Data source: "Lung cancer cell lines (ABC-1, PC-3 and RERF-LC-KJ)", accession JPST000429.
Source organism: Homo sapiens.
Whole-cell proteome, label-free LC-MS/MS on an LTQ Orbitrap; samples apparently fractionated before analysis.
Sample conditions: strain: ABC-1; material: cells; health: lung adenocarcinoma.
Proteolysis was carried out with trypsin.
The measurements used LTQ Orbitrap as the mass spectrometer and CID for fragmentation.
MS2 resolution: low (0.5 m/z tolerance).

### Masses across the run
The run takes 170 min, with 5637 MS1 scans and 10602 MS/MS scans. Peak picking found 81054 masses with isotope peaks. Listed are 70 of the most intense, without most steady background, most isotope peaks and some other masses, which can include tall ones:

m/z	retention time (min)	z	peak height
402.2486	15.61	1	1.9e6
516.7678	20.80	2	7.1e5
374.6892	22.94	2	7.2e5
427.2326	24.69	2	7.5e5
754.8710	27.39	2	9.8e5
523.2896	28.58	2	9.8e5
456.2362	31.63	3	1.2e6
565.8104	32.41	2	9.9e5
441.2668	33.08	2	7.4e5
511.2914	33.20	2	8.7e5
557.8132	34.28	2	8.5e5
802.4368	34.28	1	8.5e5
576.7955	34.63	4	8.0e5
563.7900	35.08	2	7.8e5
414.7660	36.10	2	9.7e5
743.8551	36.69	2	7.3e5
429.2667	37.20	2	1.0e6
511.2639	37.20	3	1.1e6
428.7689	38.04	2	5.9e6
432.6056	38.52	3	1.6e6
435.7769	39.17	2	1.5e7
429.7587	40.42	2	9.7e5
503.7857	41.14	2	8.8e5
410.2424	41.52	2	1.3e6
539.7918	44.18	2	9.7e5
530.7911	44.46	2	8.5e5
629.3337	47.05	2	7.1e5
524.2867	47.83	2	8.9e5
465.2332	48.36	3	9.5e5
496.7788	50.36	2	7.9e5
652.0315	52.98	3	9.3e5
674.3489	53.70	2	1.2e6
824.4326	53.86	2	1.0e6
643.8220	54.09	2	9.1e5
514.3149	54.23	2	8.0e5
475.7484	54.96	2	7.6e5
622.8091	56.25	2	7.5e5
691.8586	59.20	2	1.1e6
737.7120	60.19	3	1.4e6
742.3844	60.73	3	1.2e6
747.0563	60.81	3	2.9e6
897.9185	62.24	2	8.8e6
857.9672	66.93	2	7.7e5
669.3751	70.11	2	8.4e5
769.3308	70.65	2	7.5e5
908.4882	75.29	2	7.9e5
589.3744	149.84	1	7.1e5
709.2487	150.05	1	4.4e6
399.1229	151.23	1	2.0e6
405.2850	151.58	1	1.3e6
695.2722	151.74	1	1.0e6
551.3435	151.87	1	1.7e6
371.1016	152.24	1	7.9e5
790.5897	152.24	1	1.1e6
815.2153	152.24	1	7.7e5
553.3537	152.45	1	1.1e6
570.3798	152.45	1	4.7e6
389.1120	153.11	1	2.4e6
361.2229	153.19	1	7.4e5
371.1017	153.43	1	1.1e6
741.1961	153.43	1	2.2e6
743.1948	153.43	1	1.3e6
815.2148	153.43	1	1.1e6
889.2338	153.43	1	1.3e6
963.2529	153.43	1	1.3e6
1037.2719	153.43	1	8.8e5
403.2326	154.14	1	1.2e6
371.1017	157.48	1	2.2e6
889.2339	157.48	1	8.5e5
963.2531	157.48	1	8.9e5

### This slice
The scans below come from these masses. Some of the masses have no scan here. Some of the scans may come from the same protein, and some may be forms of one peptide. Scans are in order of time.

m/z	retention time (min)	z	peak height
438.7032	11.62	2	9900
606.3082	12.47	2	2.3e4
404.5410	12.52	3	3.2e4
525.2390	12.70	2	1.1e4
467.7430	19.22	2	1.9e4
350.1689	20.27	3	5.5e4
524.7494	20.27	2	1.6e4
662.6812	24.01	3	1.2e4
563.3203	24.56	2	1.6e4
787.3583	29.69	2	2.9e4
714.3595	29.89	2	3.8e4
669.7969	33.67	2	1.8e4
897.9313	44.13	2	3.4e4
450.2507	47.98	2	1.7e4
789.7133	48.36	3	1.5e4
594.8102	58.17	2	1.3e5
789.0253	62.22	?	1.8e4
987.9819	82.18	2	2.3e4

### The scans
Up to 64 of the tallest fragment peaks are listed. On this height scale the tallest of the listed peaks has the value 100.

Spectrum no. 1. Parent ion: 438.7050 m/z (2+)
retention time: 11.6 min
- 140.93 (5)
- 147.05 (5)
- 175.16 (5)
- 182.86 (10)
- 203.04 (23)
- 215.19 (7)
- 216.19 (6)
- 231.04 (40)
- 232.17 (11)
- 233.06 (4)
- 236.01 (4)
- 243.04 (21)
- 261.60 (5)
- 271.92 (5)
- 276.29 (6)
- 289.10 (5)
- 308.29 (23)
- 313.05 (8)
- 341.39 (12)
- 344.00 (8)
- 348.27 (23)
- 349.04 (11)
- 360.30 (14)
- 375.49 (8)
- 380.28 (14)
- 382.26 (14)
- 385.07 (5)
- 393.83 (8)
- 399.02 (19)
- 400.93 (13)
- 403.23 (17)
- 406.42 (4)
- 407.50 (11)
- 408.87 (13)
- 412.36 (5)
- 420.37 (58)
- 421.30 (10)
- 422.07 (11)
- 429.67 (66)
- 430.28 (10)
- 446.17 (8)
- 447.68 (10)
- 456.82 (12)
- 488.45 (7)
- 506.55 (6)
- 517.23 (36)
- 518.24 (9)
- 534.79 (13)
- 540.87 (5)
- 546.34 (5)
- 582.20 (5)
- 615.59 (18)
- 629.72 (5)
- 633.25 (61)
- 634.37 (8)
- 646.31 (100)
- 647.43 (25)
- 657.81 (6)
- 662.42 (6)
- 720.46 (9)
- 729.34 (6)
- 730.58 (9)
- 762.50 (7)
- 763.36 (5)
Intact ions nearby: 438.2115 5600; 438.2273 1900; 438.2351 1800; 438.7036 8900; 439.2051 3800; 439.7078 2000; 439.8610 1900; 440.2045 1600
What each peak is: 147.05 = y1 | 203.04 = a2 | 231.04 = b2 | 360.30 = b3 | 403.23 = y4-NH3 | 420.37 = y4 | 421.30 = y4 M+1 | 429.67 = p-H2O^2+ | 517.23 = y5 | 518.24 = y5 M+1 | 646.31 = y6 | 647.43 = y6 M+1
Likeliest peptide: TEEPASDK (secure)
Protein: Mechanosensitive cation channel TMEM63A (TMEM63A, O94886)

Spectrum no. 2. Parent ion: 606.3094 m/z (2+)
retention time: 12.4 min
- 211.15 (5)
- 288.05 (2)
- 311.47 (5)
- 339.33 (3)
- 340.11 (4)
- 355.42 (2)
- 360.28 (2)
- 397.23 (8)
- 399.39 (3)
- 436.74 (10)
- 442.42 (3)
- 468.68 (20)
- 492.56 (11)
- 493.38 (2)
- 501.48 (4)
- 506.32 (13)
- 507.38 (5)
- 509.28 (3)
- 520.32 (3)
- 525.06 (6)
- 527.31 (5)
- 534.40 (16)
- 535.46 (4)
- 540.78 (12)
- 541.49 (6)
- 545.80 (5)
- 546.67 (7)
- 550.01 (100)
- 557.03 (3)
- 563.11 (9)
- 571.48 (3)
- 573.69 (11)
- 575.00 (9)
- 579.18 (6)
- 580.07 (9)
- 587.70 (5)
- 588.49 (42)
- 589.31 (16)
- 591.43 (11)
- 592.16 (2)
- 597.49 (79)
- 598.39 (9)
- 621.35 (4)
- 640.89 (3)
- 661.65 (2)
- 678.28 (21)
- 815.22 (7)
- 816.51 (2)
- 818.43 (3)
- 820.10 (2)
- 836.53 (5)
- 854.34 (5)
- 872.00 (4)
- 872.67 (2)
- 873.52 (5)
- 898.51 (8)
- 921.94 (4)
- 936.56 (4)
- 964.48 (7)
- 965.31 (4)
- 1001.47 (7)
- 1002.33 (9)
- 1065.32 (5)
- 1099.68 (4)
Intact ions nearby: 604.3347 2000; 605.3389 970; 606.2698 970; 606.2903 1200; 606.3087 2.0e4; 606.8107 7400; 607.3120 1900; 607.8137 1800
What each peak is: 211.15 = b2 | 397.23 = b4 | 436.74 = y8^2+ | 506.32 = a5 | 534.40 = b5 | 535.46 = b5 M+1 | 540.78 = y10-H2O^2+ | 550.01 = y10^2+ | 591.43 = y5 | 597.49 = p-H2O^2+ | 621.35 = b6 | 678.28 = y6 | 818.43 = b8-H2O | 836.53 = b8 | 854.34 = y8-H2O | 964.48 = b9 | 965.31 = b9 M+1 | 1001.47 = y9
Likeliest peptide: LPEGHSSQQTK (secure)
Protein: Synaptotagmin-like protein 2 (SYTL2, Q9HCH5)

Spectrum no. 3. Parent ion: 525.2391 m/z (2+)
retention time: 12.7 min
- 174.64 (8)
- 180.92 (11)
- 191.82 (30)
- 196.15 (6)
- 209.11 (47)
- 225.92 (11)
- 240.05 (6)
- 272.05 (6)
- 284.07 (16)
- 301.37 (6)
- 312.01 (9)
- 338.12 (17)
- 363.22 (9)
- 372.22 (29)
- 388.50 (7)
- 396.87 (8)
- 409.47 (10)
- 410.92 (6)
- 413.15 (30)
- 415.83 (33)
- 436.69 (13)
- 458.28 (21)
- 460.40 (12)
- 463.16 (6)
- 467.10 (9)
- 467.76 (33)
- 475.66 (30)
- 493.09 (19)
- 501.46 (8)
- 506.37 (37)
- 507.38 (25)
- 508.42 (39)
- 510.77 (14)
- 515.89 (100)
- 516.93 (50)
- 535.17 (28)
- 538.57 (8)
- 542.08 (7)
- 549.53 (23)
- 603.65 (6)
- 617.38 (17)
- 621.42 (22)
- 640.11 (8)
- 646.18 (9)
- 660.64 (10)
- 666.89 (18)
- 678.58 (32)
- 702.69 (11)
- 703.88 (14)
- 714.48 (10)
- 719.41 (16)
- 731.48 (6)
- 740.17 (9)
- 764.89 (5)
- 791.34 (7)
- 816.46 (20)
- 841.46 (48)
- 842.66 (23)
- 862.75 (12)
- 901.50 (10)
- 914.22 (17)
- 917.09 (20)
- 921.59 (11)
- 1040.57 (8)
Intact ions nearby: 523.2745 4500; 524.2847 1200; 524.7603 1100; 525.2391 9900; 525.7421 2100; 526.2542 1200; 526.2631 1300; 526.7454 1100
What each peak is: 209.11 = b2 | 301.37 = y3-H2O | 372.22 = b3 | 501.46 = b4 | 515.89 = p-H2O^2+ | 549.53 = y5 | 678.58 = y6 | 731.48 = b6 | 841.46 = y7 | 842.66 = y7 M+1
Likeliest peptide: AHYETEGSR (favoured)
Protein: Nuclear factor of activated T-cells, cytoplasmic 2 (NFATC2, Q13469) (or a close relative), if the peptide is right

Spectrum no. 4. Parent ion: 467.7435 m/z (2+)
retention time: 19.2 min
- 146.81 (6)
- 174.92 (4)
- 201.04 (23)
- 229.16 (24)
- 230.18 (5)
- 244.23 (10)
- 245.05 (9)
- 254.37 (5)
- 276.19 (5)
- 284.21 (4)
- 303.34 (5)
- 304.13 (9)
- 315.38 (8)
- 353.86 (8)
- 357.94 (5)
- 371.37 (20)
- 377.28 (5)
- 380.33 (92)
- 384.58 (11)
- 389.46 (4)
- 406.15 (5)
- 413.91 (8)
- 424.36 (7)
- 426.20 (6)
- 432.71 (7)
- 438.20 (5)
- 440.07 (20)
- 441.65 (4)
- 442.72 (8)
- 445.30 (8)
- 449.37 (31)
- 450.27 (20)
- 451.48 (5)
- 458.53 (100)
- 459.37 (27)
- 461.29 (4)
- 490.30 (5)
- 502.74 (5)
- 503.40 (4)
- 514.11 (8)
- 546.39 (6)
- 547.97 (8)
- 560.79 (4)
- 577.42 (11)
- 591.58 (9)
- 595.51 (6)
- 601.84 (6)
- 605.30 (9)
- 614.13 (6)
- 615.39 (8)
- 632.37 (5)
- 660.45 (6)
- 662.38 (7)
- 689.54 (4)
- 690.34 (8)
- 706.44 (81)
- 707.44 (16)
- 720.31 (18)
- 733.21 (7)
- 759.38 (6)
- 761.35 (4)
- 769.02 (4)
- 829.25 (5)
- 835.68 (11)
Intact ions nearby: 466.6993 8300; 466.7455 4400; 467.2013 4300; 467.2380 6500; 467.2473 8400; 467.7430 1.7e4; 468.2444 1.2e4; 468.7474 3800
What each peak is: 201.04 = a2 | 229.16 = b2 | 276.19 = y2 | 371.37 = y3-H2O | 389.46 = y3 | 458.53 = p-H2O^2+ | 546.39 = b5 | 577.42 = y5 | 706.44 = y6 | 707.44 = y6 M+1
Likeliest peptide: DLETSLEK (probable)
Protein: Disintegrin and metalloproteinase domain-containing protein 12 (ADAM12, O43184)

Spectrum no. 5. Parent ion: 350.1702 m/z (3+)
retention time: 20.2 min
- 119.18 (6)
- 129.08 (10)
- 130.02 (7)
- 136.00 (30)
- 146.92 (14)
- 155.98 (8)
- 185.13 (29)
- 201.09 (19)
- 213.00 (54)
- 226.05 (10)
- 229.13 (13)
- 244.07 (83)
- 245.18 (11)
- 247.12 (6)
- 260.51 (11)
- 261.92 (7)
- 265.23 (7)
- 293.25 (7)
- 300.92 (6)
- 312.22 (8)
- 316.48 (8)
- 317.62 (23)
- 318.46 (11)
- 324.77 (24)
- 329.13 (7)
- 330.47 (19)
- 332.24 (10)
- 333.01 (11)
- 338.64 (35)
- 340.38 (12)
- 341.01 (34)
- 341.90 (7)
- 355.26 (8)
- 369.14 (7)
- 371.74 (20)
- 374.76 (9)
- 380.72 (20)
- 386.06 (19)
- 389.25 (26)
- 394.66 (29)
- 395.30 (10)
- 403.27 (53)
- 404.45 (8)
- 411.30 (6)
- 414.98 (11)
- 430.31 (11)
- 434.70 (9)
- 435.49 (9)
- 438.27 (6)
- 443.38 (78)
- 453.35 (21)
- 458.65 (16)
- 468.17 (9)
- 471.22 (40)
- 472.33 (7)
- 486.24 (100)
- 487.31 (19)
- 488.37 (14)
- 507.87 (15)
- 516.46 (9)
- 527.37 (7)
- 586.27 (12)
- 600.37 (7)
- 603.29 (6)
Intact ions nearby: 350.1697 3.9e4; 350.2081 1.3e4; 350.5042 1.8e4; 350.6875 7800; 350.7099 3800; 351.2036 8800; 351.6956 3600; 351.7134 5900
What each peak is: 129.08 = y1-H2O | 136.00 = imm(Y) | 146.92 = y1 | 244.07 = y2 | 265.23 = b4^2+ | 317.62 = y5^2+ | 338.64 = b5^2+ | 355.26 = y3-H2O | 403.27 = b6^2+ | 443.38 = y7^2+
Likeliest peptide: YNHNFEPK (secure)
Protein: Synaptotagmin-like protein 2 (SYTL2, Q9HCH5)

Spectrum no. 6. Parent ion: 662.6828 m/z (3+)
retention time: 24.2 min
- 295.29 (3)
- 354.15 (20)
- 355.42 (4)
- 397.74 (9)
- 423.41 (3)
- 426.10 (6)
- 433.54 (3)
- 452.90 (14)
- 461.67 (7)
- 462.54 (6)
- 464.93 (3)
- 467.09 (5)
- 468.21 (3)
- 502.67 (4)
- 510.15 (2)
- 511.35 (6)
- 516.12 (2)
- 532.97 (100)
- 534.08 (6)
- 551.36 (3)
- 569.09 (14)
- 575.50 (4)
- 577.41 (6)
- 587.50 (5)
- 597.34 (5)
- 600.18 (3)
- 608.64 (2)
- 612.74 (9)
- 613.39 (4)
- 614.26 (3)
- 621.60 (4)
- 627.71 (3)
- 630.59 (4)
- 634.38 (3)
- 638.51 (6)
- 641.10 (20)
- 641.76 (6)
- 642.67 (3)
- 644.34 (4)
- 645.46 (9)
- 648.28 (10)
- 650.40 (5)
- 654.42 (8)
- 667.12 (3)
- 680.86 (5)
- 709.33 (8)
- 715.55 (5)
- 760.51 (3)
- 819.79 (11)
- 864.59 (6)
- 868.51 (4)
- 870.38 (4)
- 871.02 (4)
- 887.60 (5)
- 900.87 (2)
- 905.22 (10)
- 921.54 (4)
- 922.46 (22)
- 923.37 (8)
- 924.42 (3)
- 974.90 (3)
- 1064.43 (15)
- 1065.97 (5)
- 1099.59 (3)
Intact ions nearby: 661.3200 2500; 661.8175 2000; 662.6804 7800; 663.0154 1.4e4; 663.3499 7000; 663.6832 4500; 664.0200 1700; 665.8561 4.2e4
What each peak is: 354.15 = b4 | 532.97 = b12^2+ | 648.28 = y5-NH3 | 900.87 = y17^2+ | 922.46 = y7 | 923.37 = y7 M+1 | 1064.43 = b12
Likeliest peptide: GKAPSSPGGSTHAWLYLTR (probable)
Protein: B-cell acute lymphoblastic leukemia-expressed protein (BLACE, A4D250)

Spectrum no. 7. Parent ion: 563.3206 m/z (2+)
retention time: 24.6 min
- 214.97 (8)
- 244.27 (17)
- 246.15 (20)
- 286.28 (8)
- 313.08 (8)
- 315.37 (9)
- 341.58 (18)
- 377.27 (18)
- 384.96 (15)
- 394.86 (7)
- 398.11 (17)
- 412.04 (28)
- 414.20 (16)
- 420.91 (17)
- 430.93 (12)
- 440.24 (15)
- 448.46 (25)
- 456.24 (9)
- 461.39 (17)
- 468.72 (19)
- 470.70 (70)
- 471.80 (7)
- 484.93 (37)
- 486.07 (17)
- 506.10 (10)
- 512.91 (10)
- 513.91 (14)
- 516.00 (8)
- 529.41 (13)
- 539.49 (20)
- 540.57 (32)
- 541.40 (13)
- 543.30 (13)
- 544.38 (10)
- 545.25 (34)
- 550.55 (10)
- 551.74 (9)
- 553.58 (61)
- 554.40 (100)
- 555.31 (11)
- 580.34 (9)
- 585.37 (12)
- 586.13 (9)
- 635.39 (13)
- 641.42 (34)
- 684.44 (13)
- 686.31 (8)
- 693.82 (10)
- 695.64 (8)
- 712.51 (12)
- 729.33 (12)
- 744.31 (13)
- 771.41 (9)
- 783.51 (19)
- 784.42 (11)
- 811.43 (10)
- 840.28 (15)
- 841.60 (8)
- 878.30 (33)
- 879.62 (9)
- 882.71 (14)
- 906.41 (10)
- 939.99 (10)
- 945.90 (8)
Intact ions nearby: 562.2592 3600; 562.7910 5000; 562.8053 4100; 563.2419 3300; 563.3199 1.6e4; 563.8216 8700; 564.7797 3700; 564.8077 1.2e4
What each peak is: 244.27 = y2 | 315.37 = b3 | 440.24 = y4 | 470.70 = y8^2+ | 513.91 = y9^2+ | 686.31 = b6 | 811.43 = y7 | 882.71 = b8
Likeliest peptide: VSQKENVPPK (probable)
Protein: Transforming acidic coiled-coil-containing protein 3 (TACC3, Q9Y6A5)

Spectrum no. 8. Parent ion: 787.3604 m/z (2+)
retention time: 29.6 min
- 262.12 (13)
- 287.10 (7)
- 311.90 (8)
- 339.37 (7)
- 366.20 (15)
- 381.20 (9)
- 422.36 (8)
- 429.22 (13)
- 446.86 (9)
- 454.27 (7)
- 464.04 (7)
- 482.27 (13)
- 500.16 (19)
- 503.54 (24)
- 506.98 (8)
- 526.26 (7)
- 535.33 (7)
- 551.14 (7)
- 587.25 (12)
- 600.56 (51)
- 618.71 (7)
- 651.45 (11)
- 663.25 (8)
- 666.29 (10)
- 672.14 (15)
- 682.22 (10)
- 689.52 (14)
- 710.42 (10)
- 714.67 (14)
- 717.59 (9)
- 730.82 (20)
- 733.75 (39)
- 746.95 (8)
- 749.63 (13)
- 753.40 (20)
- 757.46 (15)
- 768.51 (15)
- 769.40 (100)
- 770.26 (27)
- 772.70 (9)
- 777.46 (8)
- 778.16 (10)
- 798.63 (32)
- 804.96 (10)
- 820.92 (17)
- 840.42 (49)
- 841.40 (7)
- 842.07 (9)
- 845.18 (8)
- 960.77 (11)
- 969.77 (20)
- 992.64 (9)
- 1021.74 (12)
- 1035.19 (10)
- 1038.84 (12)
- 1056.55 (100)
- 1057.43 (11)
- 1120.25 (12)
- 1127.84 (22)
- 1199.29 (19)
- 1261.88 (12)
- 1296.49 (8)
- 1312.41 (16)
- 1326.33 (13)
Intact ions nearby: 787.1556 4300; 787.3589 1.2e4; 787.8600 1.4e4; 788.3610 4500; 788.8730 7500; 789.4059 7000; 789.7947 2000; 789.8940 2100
What each peak is: 262.12 = y2 | 429.22 = b4-H2O | 500.16 = b5-H2O | 503.54 = y4 | 587.25 = b6-H2O | 666.29 = y5 | 753.40 = y6 | 778.16 = p-H2O^2+ | 840.42 = y7 | 841.40 = y7 M+1 | 1056.55 = y9 | 1057.43 = y9 M+1 | 1199.29 = b11 | 1312.41 = b12
Likeliest peptide: ETDTASESSYQLSR (secure)
Protein: Synaptotagmin-like protein 2 (SYTL2, Q9HCH5)

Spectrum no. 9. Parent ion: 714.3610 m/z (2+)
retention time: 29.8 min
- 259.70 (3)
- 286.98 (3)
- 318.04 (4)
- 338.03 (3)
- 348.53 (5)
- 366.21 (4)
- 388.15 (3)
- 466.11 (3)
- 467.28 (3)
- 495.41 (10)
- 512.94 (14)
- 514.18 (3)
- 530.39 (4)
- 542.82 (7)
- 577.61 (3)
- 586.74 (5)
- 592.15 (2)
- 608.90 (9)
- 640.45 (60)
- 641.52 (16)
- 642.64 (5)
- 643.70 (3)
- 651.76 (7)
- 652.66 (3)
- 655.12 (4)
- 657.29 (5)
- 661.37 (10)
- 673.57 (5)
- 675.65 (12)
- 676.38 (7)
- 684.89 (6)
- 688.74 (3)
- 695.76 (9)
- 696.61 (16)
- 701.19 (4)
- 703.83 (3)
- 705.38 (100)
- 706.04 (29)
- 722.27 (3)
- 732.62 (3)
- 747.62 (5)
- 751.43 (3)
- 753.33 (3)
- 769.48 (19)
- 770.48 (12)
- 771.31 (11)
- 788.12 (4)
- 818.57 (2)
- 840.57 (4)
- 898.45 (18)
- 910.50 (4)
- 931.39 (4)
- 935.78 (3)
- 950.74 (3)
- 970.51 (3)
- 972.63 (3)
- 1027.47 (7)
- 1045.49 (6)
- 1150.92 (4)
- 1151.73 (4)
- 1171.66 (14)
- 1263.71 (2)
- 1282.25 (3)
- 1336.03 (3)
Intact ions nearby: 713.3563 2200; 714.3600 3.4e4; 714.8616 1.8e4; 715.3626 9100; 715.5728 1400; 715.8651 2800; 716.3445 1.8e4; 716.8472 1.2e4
What each peak is: 530.39 = b5 | 640.45 = y6 | 641.52 = y6 M+1 | 705.38 = p-H2O^2+ | 751.43 = y7-H2O | 769.48 = y7 | 770.48 = y7 M+1 | 898.45 = y8 | 1027.47 = y9 | 1171.66 = y11 | 1263.71 = b12-H2O
Likeliest peptide: QQGSEEEPSPVLK (secure)
Protein: Synaptotagmin-like protein 2 (SYTL2, Q9HCH5)

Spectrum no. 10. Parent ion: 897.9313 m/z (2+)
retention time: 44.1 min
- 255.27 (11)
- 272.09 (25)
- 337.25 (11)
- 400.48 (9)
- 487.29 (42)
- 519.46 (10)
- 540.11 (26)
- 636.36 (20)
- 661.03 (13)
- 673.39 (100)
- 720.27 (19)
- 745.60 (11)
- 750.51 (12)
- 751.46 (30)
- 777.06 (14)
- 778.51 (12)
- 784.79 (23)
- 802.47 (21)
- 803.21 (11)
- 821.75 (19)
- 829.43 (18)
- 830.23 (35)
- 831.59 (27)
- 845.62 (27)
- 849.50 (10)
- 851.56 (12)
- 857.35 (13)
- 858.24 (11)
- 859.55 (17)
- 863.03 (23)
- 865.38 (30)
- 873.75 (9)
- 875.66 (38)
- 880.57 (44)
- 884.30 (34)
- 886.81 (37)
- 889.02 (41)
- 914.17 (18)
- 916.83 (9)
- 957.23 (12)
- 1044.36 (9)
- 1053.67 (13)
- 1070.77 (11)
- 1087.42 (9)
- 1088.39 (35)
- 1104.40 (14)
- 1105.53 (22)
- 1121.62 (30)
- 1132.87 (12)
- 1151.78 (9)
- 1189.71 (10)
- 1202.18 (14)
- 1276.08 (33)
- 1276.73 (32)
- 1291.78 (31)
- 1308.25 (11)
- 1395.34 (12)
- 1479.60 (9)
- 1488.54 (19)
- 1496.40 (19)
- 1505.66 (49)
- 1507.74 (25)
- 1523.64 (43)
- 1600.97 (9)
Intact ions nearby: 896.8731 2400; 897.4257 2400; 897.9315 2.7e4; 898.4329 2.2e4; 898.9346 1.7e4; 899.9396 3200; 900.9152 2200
What each peak is: 255.27 = y2-NH3 | 272.09 = y2 | 400.48 = y3 | 487.29 = y4 | 519.46 = b5 | 673.39 = y5 | 720.27 = b7 | 802.47 = y6 | 889.02 = p-H2O^2+ | 1104.40 = b11-H2O | 1105.53 = b11-NH3 | 1189.71 = y10 | 1276.73 = y11 | 1479.60 = y13-NH3 | 1505.66 = b14-H2O | 1523.64 = b14
Likeliest peptide: LNAGYSNTATEWSQPR (secure)
Protein: WD repeat and HMG-box DNA-binding protein 1 (WDHD1, O75717)

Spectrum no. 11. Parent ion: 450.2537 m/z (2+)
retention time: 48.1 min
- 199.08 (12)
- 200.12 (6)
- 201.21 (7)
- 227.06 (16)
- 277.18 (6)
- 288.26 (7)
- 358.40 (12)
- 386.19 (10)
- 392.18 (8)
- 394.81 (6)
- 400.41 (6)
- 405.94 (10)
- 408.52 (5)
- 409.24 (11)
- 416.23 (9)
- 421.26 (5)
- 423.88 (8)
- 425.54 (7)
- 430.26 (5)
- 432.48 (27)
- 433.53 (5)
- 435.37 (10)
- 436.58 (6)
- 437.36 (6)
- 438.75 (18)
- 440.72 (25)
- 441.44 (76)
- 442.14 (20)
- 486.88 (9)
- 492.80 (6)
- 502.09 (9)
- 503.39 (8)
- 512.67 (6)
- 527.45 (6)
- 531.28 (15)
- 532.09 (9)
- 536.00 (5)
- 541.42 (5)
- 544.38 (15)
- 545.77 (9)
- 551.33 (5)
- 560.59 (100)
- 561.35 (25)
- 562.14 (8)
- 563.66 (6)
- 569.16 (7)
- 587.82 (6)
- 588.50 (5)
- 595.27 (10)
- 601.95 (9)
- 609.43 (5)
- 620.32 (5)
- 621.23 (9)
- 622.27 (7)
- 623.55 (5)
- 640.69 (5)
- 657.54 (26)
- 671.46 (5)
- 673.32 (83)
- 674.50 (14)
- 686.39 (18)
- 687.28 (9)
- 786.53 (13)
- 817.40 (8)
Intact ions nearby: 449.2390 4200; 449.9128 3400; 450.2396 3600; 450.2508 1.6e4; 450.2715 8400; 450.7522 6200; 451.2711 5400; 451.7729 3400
What each peak is: none made
Likeliest peptide: not identified

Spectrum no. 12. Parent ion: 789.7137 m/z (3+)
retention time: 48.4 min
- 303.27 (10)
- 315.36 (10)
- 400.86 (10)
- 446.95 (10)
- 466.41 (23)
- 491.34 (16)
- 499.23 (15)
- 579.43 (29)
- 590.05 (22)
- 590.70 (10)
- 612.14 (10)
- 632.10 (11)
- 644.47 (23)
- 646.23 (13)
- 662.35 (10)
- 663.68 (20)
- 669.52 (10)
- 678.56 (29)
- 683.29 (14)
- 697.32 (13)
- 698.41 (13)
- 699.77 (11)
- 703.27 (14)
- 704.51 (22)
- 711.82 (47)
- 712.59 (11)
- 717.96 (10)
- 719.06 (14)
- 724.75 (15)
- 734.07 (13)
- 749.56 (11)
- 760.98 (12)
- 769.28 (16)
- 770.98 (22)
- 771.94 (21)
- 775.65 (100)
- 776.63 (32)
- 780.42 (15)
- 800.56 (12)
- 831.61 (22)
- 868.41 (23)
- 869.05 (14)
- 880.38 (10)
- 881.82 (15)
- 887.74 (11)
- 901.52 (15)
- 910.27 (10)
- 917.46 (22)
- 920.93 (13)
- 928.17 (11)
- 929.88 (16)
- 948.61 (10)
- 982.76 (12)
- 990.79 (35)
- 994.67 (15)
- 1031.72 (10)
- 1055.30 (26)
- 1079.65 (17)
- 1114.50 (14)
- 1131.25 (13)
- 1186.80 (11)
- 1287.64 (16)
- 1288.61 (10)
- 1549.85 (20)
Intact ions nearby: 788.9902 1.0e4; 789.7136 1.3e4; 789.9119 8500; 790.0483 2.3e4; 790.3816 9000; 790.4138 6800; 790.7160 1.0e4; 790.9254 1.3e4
What each peak is: 303.27 = y2 | 400.86 = y7^2+ | 491.34 = y4 | 499.23 = b4-H2O | 579.43 = y16^3+ | 632.10 = b5 | 683.29 = y12^2+ | 703.27 = y6 | 711.82 = y13^2+ | 775.65 = y14^2+ or b14-H2O^2+ | 800.56 = y7 | 868.41 = y16^2+ | 880.38 = b16-H2O^2+ | 929.88 = b17-H2O^2+ | 990.79 = y18^2+ | 1055.30 = y19^2+
Likeliest peptide: EEEEDGQEGSIHNLPLVTSQR (secure)
Protein: WD repeat and HMG-box DNA-binding protein 1 (WDHD1, O75717)

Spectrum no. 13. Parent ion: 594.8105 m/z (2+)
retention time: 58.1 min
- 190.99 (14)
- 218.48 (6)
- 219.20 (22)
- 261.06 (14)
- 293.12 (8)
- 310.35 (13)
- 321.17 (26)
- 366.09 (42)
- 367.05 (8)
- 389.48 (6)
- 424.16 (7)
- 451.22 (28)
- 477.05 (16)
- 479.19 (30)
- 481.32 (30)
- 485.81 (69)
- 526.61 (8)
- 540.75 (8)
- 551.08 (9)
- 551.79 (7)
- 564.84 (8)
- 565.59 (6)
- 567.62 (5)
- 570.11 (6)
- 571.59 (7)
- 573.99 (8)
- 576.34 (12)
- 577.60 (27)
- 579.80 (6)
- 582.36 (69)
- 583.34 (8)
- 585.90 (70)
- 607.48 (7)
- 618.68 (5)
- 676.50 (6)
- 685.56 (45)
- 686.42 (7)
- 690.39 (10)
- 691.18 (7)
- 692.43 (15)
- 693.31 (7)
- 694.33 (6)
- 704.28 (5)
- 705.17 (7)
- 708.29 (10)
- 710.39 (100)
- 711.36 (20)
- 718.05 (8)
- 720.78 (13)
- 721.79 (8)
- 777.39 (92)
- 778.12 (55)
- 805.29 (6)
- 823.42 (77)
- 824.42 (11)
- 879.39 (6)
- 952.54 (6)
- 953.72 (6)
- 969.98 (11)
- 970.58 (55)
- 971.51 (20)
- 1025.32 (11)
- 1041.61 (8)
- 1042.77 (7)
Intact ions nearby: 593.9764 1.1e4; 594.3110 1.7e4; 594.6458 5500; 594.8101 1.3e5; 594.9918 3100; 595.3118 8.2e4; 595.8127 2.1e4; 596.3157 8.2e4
What each peak is: 293.12 = y2-NH3 | 310.35 = y2 | 451.22 = a4 or y4-NH3 | 479.19 = b4 | 582.36 = y5 | 583.34 = y5 M+1 | 585.90 = p-H2O^2+ | 607.48 = b5 | 692.43 = y6-H2O | 704.28 = b6-NH3 | 710.39 = y6 | 711.36 = y6 M+1 | 879.39 = b8
Likeliest peptide: MALYKNASYK (uncertain); alternatively MAYLKNASYK (outside chance)
Protein: Alpha-tectorin (TECTA, O75443), if the peptide is right

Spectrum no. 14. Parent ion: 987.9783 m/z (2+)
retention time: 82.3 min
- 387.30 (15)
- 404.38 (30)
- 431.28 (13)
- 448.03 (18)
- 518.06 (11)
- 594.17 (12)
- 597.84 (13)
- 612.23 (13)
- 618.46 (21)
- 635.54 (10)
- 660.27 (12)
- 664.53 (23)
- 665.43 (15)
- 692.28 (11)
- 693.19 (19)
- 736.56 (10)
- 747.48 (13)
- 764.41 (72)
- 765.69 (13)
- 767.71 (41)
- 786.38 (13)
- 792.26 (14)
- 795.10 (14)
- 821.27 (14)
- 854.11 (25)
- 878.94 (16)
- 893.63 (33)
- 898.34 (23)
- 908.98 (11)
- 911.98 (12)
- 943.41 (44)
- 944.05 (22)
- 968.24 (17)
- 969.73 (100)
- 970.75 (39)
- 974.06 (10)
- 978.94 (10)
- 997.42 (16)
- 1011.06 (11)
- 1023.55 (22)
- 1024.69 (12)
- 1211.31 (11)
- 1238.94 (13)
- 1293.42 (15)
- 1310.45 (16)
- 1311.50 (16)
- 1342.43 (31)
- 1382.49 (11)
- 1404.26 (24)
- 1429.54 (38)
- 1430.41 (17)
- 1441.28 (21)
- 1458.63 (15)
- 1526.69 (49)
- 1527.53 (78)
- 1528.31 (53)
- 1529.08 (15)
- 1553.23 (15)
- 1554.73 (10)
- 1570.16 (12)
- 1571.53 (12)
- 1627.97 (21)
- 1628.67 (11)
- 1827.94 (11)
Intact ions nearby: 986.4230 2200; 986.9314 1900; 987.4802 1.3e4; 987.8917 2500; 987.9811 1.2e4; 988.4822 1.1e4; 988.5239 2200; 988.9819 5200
What each peak is: none made
Likeliest peptide: unassigned

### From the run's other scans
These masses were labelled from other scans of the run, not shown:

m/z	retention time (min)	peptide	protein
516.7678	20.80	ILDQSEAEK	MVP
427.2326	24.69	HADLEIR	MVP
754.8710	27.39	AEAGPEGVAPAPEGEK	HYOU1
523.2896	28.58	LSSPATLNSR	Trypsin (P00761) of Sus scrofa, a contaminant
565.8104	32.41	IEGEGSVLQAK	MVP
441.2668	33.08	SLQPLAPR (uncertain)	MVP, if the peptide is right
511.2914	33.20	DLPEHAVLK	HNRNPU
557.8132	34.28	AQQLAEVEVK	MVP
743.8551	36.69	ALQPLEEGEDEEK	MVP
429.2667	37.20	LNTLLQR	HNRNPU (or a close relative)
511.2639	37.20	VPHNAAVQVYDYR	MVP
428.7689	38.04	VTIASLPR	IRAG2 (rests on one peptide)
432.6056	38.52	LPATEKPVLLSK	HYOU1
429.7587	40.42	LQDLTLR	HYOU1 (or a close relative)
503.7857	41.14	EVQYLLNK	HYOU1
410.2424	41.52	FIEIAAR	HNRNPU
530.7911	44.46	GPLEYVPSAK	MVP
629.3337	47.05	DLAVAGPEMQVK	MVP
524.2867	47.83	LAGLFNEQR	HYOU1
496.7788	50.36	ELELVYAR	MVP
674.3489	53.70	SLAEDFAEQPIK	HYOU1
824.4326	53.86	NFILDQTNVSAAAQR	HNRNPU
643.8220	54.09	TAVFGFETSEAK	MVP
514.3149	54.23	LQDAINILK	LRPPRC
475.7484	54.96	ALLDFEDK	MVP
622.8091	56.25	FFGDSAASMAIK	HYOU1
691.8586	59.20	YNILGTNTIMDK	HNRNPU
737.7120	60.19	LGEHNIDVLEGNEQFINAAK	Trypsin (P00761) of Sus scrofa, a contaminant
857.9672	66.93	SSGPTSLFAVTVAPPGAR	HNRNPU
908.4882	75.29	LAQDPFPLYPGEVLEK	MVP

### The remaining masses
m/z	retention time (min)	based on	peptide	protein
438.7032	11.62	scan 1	TEEPASDK	TMEM63A
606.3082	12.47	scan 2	LPEGHSSQQTK	SYTL2
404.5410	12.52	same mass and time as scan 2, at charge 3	LPEGHSSQQTK	SYTL2
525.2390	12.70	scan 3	AHYETEGSR (uncertain)	NFATC2 (or a close relative), if the peptide is right
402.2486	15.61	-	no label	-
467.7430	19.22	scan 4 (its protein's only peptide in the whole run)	DLETSLEK	ADAM12 (rests on one peptide)
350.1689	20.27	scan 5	YNHNFEPK	SYTL2
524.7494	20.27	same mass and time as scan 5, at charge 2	YNHNFEPK	SYTL2
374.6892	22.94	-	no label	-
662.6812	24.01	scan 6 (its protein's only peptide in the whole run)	GKAPSSPGGSTHAWLYLTR	BLACE (rests on one peptide)
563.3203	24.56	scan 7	VSQKENVPPK	TACC3
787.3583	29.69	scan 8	ETDTASESSYQLSR	SYTL2
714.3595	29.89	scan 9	QQGSEEEPSPVLK	SYTL2
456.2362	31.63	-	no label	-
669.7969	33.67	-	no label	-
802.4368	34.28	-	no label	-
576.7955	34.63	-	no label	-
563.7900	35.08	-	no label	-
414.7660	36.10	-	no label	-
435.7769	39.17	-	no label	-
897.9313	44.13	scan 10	LNAGYSNTATEWSQPR	WDHD1
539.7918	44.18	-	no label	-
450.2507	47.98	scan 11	no label	-
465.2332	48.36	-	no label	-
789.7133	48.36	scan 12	EEEEDGQEGSIHNLPLVTSQR	WDHD1
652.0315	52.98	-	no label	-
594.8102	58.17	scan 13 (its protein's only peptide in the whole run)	MALYKNASYK (uncertain)	TECTA, if the peptide is right (rests on one peptide)
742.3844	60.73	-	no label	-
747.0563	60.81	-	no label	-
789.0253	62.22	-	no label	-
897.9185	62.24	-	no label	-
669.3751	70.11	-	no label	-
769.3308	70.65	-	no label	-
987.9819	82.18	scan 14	no label	-
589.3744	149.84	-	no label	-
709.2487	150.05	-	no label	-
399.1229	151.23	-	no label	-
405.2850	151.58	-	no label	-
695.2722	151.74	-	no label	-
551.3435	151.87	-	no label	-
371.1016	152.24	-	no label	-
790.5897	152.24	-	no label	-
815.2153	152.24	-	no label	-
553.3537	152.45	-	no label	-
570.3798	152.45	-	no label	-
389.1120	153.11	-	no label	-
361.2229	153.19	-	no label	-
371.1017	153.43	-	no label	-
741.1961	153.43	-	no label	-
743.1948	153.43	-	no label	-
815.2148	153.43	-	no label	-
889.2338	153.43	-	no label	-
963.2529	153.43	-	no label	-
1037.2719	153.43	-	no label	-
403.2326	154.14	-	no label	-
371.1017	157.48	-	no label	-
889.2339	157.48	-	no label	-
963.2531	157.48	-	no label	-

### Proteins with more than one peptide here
- Scans 2, 5, 8 and 9: 4 peptides of Synaptotagmin-like protein 2 (SYTL2, Q9HCH5). These scans cover residues 167-177, 289-296, 485-497 and 575-588 of its 934 residues.
- Scans 10 and 12: 2 peptides of WD repeat and HMG-box DNA-binding protein 1 (WDHD1, O75717). These scans cover residues 398-418 and 841-856 of its 1129 residues.